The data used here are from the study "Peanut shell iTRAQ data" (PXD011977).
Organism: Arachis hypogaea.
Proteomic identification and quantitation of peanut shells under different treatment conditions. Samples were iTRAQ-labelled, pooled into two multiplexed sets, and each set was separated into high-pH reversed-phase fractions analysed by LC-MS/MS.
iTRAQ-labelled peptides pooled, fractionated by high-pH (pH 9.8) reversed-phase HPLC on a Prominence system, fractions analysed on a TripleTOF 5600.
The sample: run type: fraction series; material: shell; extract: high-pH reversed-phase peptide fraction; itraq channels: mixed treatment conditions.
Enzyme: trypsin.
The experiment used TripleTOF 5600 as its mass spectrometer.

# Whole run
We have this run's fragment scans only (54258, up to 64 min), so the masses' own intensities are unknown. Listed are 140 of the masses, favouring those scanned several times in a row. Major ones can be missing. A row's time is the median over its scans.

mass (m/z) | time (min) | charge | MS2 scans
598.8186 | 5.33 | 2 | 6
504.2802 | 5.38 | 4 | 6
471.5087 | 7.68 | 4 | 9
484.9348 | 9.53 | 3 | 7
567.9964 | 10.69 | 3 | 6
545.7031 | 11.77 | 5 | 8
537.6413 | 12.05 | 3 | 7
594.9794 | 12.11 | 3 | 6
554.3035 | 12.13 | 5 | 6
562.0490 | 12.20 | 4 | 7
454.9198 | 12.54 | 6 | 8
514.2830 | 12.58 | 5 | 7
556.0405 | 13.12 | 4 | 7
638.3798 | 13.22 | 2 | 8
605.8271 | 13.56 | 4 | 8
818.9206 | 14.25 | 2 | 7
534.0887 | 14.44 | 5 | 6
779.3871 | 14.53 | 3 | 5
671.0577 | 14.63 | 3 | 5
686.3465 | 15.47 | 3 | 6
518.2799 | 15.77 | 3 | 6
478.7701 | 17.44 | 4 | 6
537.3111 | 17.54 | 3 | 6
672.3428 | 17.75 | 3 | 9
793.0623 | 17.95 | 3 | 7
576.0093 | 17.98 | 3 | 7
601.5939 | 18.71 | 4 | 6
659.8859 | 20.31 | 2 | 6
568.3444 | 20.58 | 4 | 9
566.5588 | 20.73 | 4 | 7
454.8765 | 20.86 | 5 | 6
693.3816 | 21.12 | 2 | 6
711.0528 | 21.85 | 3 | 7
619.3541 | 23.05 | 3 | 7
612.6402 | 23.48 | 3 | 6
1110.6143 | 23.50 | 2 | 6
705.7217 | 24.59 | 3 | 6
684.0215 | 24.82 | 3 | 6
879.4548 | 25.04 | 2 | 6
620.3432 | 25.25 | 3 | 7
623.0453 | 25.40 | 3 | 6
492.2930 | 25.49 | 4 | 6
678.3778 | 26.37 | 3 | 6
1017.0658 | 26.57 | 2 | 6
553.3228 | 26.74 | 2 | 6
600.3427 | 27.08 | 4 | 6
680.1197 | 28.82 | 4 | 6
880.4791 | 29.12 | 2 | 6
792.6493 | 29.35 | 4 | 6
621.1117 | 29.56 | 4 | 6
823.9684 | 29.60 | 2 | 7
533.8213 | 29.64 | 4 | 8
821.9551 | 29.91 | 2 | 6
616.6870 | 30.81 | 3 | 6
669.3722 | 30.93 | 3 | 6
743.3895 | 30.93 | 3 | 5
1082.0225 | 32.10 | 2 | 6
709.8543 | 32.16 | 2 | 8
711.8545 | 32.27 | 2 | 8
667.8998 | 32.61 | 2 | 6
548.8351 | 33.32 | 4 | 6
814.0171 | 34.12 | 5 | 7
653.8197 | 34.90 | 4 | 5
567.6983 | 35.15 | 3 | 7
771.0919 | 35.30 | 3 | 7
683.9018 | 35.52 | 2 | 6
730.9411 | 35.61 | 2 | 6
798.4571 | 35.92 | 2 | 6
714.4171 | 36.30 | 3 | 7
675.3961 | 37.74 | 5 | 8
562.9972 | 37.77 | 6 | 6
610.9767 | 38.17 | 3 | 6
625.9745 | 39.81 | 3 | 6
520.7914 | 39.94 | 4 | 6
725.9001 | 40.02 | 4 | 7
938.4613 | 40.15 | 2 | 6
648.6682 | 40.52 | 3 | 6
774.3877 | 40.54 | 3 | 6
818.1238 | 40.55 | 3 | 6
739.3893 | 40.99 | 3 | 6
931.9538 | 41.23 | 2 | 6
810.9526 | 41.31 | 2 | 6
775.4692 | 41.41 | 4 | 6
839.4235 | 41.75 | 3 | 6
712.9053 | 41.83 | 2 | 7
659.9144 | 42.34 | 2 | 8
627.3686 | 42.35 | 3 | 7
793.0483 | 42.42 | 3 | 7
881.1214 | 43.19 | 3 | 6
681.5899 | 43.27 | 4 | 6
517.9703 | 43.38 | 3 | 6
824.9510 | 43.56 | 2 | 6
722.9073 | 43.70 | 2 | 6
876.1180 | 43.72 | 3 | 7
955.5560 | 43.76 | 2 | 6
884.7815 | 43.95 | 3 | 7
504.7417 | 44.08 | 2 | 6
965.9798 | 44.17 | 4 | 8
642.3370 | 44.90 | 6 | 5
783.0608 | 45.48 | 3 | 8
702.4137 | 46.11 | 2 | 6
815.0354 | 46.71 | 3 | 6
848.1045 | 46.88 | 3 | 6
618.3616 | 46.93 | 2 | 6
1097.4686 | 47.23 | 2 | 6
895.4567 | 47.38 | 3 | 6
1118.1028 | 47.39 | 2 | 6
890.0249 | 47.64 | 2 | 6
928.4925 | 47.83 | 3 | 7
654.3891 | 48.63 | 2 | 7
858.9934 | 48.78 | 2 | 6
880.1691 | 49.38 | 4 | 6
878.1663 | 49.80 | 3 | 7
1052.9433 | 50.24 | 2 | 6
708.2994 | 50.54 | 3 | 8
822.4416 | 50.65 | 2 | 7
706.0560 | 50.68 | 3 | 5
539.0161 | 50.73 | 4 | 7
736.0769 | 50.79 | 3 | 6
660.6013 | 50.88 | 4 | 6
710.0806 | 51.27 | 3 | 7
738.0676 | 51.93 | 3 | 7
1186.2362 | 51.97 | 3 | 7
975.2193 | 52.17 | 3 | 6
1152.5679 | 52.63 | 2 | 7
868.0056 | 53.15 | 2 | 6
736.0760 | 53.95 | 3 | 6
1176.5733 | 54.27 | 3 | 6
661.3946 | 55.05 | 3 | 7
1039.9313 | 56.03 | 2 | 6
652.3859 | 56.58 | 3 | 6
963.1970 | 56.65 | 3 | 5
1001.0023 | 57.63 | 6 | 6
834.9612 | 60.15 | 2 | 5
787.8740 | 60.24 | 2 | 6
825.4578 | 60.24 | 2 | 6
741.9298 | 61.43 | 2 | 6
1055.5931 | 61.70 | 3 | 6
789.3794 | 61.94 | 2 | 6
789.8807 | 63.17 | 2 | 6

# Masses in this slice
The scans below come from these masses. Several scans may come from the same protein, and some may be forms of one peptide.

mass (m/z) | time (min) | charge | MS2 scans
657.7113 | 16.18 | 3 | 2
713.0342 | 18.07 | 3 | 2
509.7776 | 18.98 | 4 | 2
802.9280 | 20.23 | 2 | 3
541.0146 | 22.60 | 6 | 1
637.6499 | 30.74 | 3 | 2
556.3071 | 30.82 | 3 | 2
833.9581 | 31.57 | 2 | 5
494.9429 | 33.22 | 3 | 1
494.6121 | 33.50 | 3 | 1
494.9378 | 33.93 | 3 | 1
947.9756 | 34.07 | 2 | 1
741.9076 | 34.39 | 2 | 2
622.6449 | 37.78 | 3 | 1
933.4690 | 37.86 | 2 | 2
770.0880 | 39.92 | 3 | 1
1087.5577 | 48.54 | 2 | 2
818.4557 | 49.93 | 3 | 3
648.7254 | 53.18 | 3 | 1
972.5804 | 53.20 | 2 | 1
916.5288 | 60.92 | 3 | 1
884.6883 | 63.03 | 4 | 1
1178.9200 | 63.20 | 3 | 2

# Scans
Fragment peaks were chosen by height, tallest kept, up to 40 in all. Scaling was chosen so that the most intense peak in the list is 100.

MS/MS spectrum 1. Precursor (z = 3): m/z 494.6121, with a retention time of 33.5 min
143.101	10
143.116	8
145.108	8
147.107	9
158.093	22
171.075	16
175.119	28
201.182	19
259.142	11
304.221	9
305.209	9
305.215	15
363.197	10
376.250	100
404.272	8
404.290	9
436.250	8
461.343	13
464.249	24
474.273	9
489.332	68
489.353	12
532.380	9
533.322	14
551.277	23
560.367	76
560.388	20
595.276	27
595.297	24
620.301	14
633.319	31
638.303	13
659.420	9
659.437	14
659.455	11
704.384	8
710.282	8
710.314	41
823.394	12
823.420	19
Fragment annotation:
158.093,y1-NH3
175.119,y1
259.142,y2-NH3
305.215,tag ion
363.197,y3
376.250,b1
461.343,a2
464.249,y4
489.332,b2
532.380,a3
560.367,b3
595.297,y5
659.437,b4
710.314,y6
823.394,y7
Plausible peptides:
1. (itraq8)-ALAVLDMTSTR	99%

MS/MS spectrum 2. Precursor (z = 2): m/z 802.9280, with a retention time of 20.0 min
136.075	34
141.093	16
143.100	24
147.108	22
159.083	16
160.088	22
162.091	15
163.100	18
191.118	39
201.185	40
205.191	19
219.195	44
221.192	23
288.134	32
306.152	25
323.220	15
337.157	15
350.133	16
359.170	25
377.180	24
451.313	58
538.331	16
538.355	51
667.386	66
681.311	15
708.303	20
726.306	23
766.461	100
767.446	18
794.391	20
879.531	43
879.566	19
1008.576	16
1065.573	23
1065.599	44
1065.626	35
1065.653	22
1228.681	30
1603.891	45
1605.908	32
Fragment annotation:
136.075,imm Y
191.118,a2
288.134,b3-H2O
350.133,internal YGE
359.170,b4-H2O
377.180,b4
451.313,y1
538.355,y2
667.386,y3
708.303,b7-H2O
726.306,b7
766.461,y4
879.531,y5
1008.576,y6
1065.599,y7
1228.681,y8
Plausible peptides:
1. AFSAYGEIVESK(itraq8)	99%

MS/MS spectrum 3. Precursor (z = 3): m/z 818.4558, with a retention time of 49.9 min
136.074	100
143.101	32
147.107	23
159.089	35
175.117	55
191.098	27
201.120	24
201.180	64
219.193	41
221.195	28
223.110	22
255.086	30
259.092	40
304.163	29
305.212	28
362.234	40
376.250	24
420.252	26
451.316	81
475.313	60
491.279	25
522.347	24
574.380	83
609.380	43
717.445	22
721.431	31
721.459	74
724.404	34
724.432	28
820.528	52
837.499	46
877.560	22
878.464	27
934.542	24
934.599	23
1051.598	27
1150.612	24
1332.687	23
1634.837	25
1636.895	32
Fragment annotation:
136.074,imm Y
304.163,internal FVG
305.212,tag ion
362.234,b1
451.316,y1
475.313,b2
522.347,y2
574.380,b3
609.380,y3
721.459,b4
724.404,y4
820.528,b5
837.499,y5
877.560,b6
1051.598,y7
Plausible peptides:
1. (itraq8)-GIVFVGGFSYADVLDSAK(itraq8)	99%

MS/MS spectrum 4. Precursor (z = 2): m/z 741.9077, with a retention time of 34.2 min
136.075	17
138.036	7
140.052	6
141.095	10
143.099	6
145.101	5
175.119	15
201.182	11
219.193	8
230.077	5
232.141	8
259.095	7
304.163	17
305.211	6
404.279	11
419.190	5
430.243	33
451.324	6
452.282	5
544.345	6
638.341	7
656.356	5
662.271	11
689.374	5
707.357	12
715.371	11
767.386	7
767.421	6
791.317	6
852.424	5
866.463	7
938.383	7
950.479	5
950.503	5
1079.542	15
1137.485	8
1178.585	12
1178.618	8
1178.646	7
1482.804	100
Fragment annotation:
175.119,y1
232.141,y2
305.211,tag ion
404.279,b1
950.503,y8
1079.542,y9
1482.804,p
Plausible peptides:
1. (itraq8)-VEFVTEIEGR	90%

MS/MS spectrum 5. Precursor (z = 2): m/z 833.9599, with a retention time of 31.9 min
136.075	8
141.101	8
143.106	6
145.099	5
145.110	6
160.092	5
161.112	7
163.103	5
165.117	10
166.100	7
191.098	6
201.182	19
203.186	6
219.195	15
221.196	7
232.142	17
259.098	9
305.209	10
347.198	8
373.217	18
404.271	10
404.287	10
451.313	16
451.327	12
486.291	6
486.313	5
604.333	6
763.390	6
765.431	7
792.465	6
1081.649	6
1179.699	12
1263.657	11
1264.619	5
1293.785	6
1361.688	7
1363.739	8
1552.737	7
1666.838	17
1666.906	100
Fragment annotation:
232.142,y2
404.287,b1
604.333,b3-H2O
792.465,b5
1263.657,y13
1666.906,p
Plausible peptides:
1. (itraq8)-VSMAVIGTISGDGR	60%

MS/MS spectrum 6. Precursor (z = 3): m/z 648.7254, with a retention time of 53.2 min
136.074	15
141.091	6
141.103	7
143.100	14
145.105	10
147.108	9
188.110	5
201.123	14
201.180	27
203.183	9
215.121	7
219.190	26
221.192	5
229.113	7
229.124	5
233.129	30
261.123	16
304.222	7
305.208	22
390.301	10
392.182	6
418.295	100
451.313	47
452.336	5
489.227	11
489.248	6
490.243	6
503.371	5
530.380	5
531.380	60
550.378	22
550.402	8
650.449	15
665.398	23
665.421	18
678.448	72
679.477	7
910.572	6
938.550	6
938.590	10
Fragment annotation:
136.074,imm Y
233.129,internal PY-CO
261.123,internal PY
390.301,a1
392.182,internal YLD
418.295,b1
451.313,y1
531.380,b2
550.378,y2
650.449,a3
665.421,y3
678.448,b3
910.572,a5
938.550,b5
Plausible peptides:
1. (itraq8)-LIFPYLDLDVK(itraq8)	99%

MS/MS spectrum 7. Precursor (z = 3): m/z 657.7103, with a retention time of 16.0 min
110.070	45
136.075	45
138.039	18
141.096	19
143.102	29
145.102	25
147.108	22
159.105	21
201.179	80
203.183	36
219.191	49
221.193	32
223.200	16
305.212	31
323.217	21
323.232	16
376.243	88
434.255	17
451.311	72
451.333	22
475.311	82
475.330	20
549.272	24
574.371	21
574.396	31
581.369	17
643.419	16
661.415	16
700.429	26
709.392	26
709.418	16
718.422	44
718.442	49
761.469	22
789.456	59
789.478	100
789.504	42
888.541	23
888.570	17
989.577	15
Fragment annotation:
305.212,tag ion
376.243,b1
451.311,y1
475.311,b2
574.396,b3
643.419,b4-H2O
661.415,b4
700.429,b5-H2O
709.392,y3
718.442,b5
789.478,b6
888.541,b7
989.577,b8
Plausible peptides:
1. (itraq8)-AVVSGAVTSSVEEK(itraq8)	99%

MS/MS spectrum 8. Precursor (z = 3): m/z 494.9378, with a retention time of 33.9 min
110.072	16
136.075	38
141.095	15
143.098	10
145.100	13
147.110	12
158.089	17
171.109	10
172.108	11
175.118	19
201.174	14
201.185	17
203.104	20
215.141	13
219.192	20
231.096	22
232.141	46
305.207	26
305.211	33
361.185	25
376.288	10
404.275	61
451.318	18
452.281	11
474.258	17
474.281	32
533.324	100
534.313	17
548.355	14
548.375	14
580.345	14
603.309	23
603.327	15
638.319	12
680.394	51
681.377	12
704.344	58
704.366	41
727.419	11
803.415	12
The same neutral mass as scan 4, at another charge and at about the same time. Shared peaks include scan 4's b1, y1 and y2.
Fragment annotation:
175.118,y1
203.104,internal TE-CO
231.096,internal TE
232.141,y2
305.211,tag ion
361.185,y3
376.288,a1
404.275,b1
474.258,y4
533.324,b2
603.309,y5
680.394,b3
704.366,y6
803.415,y7
Plausible peptides:
1. (itraq8)-VEFVTEIEGR	99%

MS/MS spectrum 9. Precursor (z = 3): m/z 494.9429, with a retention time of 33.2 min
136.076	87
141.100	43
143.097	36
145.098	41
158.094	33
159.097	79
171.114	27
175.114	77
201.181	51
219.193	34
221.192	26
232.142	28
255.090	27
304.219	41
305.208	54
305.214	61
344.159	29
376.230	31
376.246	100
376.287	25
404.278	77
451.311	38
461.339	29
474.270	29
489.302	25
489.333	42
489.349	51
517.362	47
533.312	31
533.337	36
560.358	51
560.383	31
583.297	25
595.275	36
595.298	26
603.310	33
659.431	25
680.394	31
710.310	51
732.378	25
The same precursor as scan 8. Recurring here: that scan's b1, b3, y2, y4 and y5.
Fragment annotation:
158.094,y1-NH3
232.142,y2
305.214,tag ion
344.159,y3-NH3
376.287,a1
404.278,b1
474.270,y4
603.310,y5
680.394,b3
Plausible peptides:
1. (itraq8)-VEFVTEIEGR	98%

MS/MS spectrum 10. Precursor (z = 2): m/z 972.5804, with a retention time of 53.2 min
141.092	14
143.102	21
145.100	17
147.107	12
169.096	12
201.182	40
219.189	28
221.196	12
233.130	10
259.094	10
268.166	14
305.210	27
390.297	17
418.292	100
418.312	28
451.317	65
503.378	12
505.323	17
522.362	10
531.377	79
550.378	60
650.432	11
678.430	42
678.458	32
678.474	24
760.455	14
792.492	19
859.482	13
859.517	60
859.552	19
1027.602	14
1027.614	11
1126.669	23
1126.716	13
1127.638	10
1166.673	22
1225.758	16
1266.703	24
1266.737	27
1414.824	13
The same neutral mass as scan 6, in a different charge state and at about the same time. Recurring here: scan 6's b1, b2, b3, y1 and y2.
Fragment annotation:
305.210,tag ion
390.297,a1
418.292,b1
451.317,y1
503.378,a2
531.377,b2
550.378,y2
678.458,b3
1166.673,b7
1266.737,y8
Plausible peptides:
1. (itraq8)-LIFPYLDLDVK(itraq8)	99%

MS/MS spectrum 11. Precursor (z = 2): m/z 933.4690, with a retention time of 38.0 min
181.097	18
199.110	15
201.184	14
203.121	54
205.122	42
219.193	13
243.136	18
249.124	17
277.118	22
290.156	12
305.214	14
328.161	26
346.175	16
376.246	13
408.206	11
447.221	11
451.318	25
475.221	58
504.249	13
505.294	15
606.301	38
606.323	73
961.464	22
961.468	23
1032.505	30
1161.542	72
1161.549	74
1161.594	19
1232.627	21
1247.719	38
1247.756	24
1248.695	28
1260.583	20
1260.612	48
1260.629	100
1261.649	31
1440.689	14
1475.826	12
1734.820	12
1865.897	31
Fragment annotation:
243.136,y2-H2O
305.214,tag ion
346.175,internal PTF
376.246,b1
408.206,y3
475.221,internal PTFE
505.294,b2
606.323,y5
961.468,b6
1032.505,b7
1161.549,b8
1232.627,a9
1260.612,b9
1440.689,b11-H2O
1734.820,b13
Plausible peptides:
1. (itraq8)-AEHGFDAEVPTFEI	99%

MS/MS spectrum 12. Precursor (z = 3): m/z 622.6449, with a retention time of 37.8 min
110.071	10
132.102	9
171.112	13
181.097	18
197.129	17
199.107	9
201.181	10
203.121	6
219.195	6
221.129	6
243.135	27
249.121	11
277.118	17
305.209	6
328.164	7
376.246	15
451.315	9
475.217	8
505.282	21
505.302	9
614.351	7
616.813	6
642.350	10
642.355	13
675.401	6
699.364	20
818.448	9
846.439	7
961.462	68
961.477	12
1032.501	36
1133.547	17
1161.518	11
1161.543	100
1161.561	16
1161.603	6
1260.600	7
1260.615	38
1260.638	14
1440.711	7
The same neutral mass as scan 11, at another charge and at about the same time. Shared peaks include scan 11's b1, b6, b7, b8 and b9.
Fragment annotation:
110.071,imm H
132.102,y1
171.112,internal PT-CO
181.097,internal PT-H2O
197.129,internal VP
199.107,internal PT
221.129,internal TF-CO
243.135,y2-H2O
249.121,internal TF
277.118,internal FE
305.209,tag ion
376.246,b1
475.217,internal PTFE
614.351,a3
642.350,b3
699.364,b4
818.448,a5
846.439,b5
961.462,b6
1032.501,b7
1133.547,a8
1161.543,b8
1260.615,b9
1440.711,b11-H2O
Plausible peptides:
1. (itraq8)-AEHGFDAEVPTFEI	99%

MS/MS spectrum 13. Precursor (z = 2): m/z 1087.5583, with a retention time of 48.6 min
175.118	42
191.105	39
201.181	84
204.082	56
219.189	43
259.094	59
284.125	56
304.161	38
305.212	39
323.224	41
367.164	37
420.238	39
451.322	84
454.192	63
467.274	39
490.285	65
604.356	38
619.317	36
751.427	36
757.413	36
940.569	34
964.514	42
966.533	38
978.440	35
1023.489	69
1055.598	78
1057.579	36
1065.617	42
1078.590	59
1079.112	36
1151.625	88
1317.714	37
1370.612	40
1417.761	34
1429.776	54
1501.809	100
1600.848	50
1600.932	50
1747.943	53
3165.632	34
Fragment annotation:
175.118,y1
305.212,tag ion
490.285,b2
1023.489,b7
1151.625,y10
Plausible peptides:
1. (itraq8)-GQETSTN(deam)SIASIFAWTR	60%

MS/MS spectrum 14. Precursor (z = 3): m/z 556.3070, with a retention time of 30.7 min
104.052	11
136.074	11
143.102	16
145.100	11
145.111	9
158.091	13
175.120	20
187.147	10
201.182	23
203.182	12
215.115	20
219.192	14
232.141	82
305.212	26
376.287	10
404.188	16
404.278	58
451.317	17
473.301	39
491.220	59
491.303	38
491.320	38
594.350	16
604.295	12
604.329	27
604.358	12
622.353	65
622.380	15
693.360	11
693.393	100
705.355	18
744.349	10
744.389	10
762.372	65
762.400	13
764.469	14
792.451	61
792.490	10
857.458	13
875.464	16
Fragment annotation:
104.052,imm M
158.091,y1-NH3
175.120,y1
215.115,y2-NH3
232.141,y2
305.212,tag ion
376.287,a1
404.188,y4
404.278,b1
473.301,b2-H2O
491.220,y5
491.320,b2
594.350,a3
604.295,y6
622.353,b3
693.393,b4
705.355,y7
744.349,y8-H2O
762.372,y8
764.469,a5
792.451,b5
857.458,y9-H2O
875.464,y9
Plausible peptides:
1. (itraq8)-VSMAVIGTISGDGR	99%

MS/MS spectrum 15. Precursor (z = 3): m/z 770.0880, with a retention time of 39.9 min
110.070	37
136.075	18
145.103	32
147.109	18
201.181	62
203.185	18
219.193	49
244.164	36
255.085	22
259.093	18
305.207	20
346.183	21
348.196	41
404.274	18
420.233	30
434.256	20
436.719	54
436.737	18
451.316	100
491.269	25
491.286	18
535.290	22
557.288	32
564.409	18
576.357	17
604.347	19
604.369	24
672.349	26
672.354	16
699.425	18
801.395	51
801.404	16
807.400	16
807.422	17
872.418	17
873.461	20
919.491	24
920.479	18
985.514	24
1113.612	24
Fragment annotation:
451.316,y1
564.409,y2
807.400,b5
920.479,b6
Plausible peptides:
1. (itraq8)-NAMEGLLEPVEEQIK(itraq8)	70%

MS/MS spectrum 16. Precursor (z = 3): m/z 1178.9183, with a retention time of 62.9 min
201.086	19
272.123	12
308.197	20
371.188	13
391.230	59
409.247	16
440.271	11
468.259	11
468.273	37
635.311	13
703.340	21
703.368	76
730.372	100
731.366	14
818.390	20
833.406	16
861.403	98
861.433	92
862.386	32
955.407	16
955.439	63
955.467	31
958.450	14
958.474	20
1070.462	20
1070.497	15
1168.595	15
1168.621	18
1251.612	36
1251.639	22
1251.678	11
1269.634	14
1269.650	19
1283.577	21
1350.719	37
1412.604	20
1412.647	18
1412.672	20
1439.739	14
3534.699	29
Fragment annotation:
201.086,internal AE
272.123,internal AEA
308.197,internal PPL
409.247,internal PPLT
468.273,b1
703.368,y5
730.372,b3
818.390,y6
861.403,b4
955.439,y7
958.474,b5
1070.462,y8
1168.595,b7
1251.639,b8-H2O
1269.650,b8
1283.577,y10
1350.719,b9-H2O
1412.604,y11
1439.739,b10
3534.699,p
Plausible peptides:
1. (itraq8)-YFDMPPLTVAEAIEQLENVDHDFYAFR	99%

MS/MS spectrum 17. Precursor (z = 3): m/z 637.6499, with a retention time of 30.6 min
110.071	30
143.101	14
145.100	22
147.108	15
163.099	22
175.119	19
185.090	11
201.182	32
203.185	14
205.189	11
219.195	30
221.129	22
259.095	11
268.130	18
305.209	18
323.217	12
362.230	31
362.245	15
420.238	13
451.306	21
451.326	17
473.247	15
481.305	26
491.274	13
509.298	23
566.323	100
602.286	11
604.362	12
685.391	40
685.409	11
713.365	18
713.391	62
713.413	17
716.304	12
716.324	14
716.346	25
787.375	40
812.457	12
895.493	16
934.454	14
Fragment annotation:
175.119,y1
305.209,tag ion
362.230,b1
473.247,y4-CH4SO
481.305,a2
509.298,b2
566.323,b3
602.286,y5-CH4SO
685.391,a4
713.391,b4
812.457,b5
895.493,b6-H2O
Plausible peptides:
1. (itraq8)-GFGFVTFANEQSM(ox)R	90%

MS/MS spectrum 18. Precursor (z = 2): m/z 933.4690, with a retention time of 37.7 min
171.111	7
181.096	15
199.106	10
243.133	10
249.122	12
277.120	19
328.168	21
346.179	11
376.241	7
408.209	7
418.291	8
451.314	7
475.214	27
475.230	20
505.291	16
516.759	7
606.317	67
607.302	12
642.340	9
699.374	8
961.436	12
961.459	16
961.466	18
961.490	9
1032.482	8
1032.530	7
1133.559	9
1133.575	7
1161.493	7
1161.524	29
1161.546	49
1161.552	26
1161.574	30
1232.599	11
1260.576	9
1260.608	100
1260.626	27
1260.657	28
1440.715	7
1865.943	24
The same precursor as scan 11 and at about the same time. The peaks in common include scan 11's b2, b6, b8, b9, y3 and y5.
Fragment annotation:
171.111,internal PT-CO
181.096,internal PT-H2O
199.106,internal PT
243.133,y2-H2O
249.122,internal TF
277.120,internal FE
408.209,y3
475.214,internal PTFE
505.291,b2
516.759,b7++
606.317,y5
642.340,b3
699.374,b4
961.466,b6
1161.546,b8
1260.608,b9
1440.715,b11-H2O
Plausible peptides:
1. (itraq8)-AEHGFDAEVPTFEI	99%

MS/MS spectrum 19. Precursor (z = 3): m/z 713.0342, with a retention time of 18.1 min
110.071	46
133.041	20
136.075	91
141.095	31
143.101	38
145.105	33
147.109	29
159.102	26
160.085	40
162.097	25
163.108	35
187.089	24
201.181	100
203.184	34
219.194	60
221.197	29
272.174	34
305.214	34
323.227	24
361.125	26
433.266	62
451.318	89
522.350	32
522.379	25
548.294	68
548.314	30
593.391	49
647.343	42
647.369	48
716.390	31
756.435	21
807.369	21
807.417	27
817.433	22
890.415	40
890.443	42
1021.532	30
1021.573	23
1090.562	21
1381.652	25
Fragment annotation:
136.075,imm Y
305.214,tag ion
433.266,b1
451.318,y1
522.350,y2
548.294,b2
593.391,y3
647.369,b3
890.443,b5-H2O
1021.532,b6
1381.652,b9
Plausible peptides:
1. (itraq8)-QDVC(cam)TLC(cam)AEYAAK(itraq8)	99%

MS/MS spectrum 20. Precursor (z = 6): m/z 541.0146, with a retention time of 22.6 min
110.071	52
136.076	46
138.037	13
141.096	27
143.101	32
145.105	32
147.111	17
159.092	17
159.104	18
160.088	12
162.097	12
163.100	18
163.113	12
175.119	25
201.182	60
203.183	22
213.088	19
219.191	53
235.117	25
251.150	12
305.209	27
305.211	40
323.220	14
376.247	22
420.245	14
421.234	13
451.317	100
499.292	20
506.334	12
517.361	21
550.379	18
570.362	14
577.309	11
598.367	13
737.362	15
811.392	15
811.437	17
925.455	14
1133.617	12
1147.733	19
Fragment annotation:
305.211,tag ion
451.317,y1
1147.733,b5
Plausible peptides:
1. (itraq8)-K(itraq8)PVVDPVIAQAVLAPPK(itraq8)PGK(itraq8)	40%

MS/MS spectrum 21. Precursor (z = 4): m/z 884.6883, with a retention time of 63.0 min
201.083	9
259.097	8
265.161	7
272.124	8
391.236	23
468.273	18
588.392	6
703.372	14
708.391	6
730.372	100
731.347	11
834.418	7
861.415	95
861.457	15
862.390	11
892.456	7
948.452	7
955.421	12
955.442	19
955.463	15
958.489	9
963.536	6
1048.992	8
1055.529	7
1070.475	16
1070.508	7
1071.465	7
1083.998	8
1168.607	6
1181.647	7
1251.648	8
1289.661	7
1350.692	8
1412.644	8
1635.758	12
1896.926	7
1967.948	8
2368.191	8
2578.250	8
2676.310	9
Fragment annotation:
272.124,internal AEA
468.273,b1
730.372,b3
861.415,b4
948.452,y15++
955.442,y7
1055.529,b6
1070.475,y8
1083.998,y18++
1168.607,b7
1251.648,b8-H2O
1350.692,b9-H2O
1412.644,y11
1635.758,y13-H2O
Plausible peptides:
1. (itraq8)-YFDMPPLTVAEAIEQLENVDHDFYAFR as its M+1 isotope	90%

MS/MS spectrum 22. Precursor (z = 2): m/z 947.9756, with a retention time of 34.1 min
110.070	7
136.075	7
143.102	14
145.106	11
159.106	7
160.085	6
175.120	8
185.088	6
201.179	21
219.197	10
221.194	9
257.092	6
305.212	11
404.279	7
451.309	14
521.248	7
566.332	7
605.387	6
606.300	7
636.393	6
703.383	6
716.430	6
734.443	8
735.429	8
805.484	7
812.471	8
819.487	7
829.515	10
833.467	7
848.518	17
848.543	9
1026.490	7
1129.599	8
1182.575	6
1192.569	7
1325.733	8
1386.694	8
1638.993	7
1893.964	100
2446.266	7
Against scan 17, this peptide measures about 15.99 Da lighter. Shared peaks include scan 17's b3, b5 and y1.
Fragment annotation:
175.120,y1
521.248,y4
566.332,b3
812.471,b5
1182.575,y10
Plausible peptides:
1. (itraq8)-GFGFVTFANEQSMR	90%

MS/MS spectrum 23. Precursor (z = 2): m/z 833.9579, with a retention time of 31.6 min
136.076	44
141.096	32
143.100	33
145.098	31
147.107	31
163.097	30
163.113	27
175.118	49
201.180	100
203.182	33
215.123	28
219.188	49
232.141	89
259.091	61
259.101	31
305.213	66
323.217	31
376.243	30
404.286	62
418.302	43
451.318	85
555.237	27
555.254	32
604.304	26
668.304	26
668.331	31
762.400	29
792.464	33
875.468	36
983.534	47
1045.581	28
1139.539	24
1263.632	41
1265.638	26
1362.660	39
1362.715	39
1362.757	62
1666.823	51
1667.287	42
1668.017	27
Same neutral mass as scan 14, at another charge. The peaks in common include scan 14's b1, b5, y1, y2, y6 and y9.
Fragment annotation:
175.118,y1
232.141,y2
305.213,tag ion
404.286,b1
604.304,y6
792.464,b5
875.468,y9
1045.581,y11
1263.632,y13
Plausible peptides:
1. (itraq8)-VSMAVIGTISGDGR	90%

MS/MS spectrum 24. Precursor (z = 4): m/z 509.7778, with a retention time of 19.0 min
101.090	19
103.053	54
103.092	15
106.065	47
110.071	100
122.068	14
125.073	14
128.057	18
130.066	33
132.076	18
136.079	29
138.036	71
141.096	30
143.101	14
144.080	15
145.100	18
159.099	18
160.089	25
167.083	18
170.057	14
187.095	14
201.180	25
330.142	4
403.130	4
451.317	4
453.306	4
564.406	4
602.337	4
Fragment annotation: none made
Plausible peptides: none found

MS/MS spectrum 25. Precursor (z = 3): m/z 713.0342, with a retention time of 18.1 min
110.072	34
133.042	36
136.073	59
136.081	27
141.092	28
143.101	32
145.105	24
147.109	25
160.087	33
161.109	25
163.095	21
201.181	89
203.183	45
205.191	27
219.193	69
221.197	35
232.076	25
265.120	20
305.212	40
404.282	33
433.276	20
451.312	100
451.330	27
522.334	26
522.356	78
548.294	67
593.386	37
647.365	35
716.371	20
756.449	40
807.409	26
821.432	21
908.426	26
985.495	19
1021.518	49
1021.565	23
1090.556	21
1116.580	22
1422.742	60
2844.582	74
Same precursor as scan 19 and at about the same time. The peaks in common include that scan's b1, b2, b3, b6, y1, y2 and y3.
Fragment annotation:
133.042,imm C(cam)
305.212,tag ion
433.276,b1
451.312,y1
522.356,y2
548.294,b2
593.386,y3
647.365,b3
756.449,y4
807.409,b4
1021.518,b6
1116.580,y7
Plausible peptides:
1. (itraq8)-QDVC(cam)TLC(cam)AEYAAK(itraq8)	99%

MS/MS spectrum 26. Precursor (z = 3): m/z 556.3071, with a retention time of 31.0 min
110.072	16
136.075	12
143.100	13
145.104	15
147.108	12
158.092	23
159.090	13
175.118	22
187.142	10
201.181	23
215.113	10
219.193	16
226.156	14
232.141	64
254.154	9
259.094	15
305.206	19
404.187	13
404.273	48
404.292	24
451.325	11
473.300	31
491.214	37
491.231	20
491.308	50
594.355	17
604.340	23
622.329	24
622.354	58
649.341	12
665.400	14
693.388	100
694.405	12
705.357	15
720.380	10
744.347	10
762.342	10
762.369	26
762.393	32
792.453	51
The same precursor as scan 14 and at about the same time. Shared peaks include scan 14's b4, b5, y1, y2, y4, y5, y7 and y8.
Fragment annotation:
158.092,y1-NH3
175.118,y1
215.113,y2-NH3
232.141,y2
404.187,y4
404.273,b1
473.300,b2-H2O
491.214,y5
491.308,b2
594.355,a3
604.340,b3-H2O
622.354,b3
693.388,b4
705.357,y7
762.369,y8
792.453,b5
Plausible peptides:
1. (itraq8)-VSMAVIGTISGDGR	99%

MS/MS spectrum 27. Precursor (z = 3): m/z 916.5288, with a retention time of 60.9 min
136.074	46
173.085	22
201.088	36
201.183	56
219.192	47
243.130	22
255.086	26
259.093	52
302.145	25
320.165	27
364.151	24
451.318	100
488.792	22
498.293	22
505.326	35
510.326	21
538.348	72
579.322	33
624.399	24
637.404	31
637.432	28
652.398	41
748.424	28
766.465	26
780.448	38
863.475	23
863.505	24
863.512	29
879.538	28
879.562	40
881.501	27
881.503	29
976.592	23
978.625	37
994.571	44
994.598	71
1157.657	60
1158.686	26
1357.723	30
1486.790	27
Fragment annotation:
136.074,imm Y
201.088,internal AE
259.093,internal EE
364.151,internal YAE
451.318,y1
505.326,b2
538.348,y2
624.399,a3
652.398,b3
748.424,y17+++
766.465,y4
780.448,b4
863.505,b5-H2O
879.538,y5
881.503,b5
976.592,b6-H2O
978.625,y6
994.598,b6
1157.657,b7
1357.723,b9
1486.790,b10
Plausible peptides:
1. (itraq8)-SLFQTLYAEELGLVIEVSK(itraq8)	99%

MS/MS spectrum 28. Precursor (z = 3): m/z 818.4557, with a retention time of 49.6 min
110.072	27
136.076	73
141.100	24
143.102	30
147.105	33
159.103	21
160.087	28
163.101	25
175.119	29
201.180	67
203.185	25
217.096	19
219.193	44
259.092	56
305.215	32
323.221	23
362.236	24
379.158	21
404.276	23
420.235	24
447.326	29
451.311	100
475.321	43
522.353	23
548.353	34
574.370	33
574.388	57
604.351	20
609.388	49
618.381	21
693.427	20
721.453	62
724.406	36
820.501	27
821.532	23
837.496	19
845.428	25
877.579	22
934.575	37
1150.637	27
Same precursor as scan 3 and at about the same time. Shared peaks include scan 3's b2, b3, b4, y1, y2, y3, y4 and y5.
Fragment annotation:
136.076,imm Y
305.215,tag ion
362.236,b1
447.326,a2
451.311,y1
475.321,b2
522.353,y2
574.388,b3
609.388,y3
721.453,b4
724.406,y4
837.496,y5
934.575,b7
1150.637,b9-H2O
Plausible peptides:
1. (itraq8)-GIVFVGGFSYADVLDSAK(itraq8)	99%

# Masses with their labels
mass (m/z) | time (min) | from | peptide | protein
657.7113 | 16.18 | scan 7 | (itraq8)-AVVSGAVTSSVEEK(itraq8) | phosphoribosylformylglycinamidine synthase (A0A445BYL8)
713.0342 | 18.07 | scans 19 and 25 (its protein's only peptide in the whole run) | (itraq8)-QDVC(cam)TLC(cam)AEYAAK(itraq8) | Pulmonary surfactant-associated protein B (A0A445DEP6) (rests on one peptide)
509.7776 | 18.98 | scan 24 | unassigned | -
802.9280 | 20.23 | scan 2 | AFSAYGEIVESK(itraq8) | RRM domain-containing protein (A0A445A903)
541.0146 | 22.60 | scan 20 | (itraq8)-K(itraq8)PVVDPVIAQAVLAPPK(itraq8)PGK(itraq8) (only a guess) | Translation initiation factor IF-2, chloroplastic (A0A445CHB0), if the peptide is right
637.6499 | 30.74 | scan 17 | (itraq8)-GFGFVTFANEQSM(ox)R | a variant or close relative of RRM domain-containing protein (A0A445A903)
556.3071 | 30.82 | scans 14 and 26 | (itraq8)-VSMAVIGTISGDGR | phosphoribosylformylglycinamidine synthase (A0A445BYL8)
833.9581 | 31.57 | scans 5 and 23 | (itraq8)-VSMAVIGTISGDGR | phosphoribosylformylglycinamidine synthase (A0A445BYL8)
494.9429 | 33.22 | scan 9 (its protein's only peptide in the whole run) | (itraq8)-VEFVTEIEGR | Ferredoxin thioredoxin reductase alpha chain domain-containing protein (A0A444YYT2) (rests on one peptide)
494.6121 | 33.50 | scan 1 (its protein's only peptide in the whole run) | (itraq8)-ALAVLDMTSTR | Pyruvate kinase (A0A444Z7B2) (rests on one peptide)
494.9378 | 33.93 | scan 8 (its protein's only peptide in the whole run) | (itraq8)-VEFVTEIEGR | Ferredoxin thioredoxin reductase alpha chain domain-containing protein (A0A444YYT2) (rests on one peptide)
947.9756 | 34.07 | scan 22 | (itraq8)-GFGFVTFANEQSMR | a variant or close relative of RRM domain-containing protein (A0A445A903)
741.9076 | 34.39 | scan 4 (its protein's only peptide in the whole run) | (itraq8)-VEFVTEIEGR | Ferredoxin thioredoxin reductase alpha chain domain-containing protein (A0A444YYT2) (rests on one peptide)
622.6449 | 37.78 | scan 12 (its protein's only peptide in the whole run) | (itraq8)-AEHGFDAEVPTFEI | AB hydrolase-1 domain-containing protein (A0A444YSE6) (rests on one peptide)
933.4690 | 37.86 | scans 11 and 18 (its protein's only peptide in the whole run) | (itraq8)-AEHGFDAEVPTFEI | AB hydrolase-1 domain-containing protein (A0A444YSE6) (rests on one peptide)
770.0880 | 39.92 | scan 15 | (itraq8)-NAMEGLLEPVEEQIK(itraq8) (uncertain) | Translation initiation factor IF-2, chloroplastic (A0A445CHB0), if the peptide is right
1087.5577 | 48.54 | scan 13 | (itraq8)-GQETSTN(deam)SIASIFAWTR (uncertain) | Isocitrate dehydrogenase [NADP] (A0A445D3E3), if the peptide is right
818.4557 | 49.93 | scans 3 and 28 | (itraq8)-GIVFVGGFSYADVLDSAK(itraq8) | phosphoribosylformylglycinamidine synthase (A0A445BYL8)
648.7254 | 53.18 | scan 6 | (itraq8)-LIFPYLDLDVK(itraq8) | Isocitrate dehydrogenase [NADP] (A0A445D3E3)
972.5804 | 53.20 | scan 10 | (itraq8)-LIFPYLDLDVK(itraq8) | Isocitrate dehydrogenase [NADP] (A0A445D3E3)
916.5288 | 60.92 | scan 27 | (itraq8)-SLFQTLYAEELGLVIEVSK(itraq8) | phosphoribosylformylglycinamidine synthase (A0A445BYL8)
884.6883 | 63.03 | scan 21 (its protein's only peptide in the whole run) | (itraq8)-YFDMPPLTVAEAIEQLENVDHDFYAFR as its M+1 isotope | Sigma 54 modulation/S30EA ribosomal protein C-terminal domain-containing protein (A0A445B6D1) (rests on one peptide)
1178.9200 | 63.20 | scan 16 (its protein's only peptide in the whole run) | (itraq8)-YFDMPPLTVAEAIEQLENVDHDFYAFR | Sigma 54 modulation/S30EA ribosomal protein C-terminal domain-containing protein (A0A445B6D1) (rests on one peptide)

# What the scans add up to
- Scans 2, 17 and 22: 2 peptides of RRM domain-containing protein (Ahy_B03g068103, A0A445A903) or of its close relatives.
- Scans 3, 7, 14, 23, 26, 27 and 28: 4 peptides of phosphoribosylformylglycinamidine synthase (Ahy_A08g040231, A0A445BYL8). These scans cover residues 105-118, 709-722, 1059-1077 and 1226-1243 of its 1448 residues. Scan 5 may belong here too.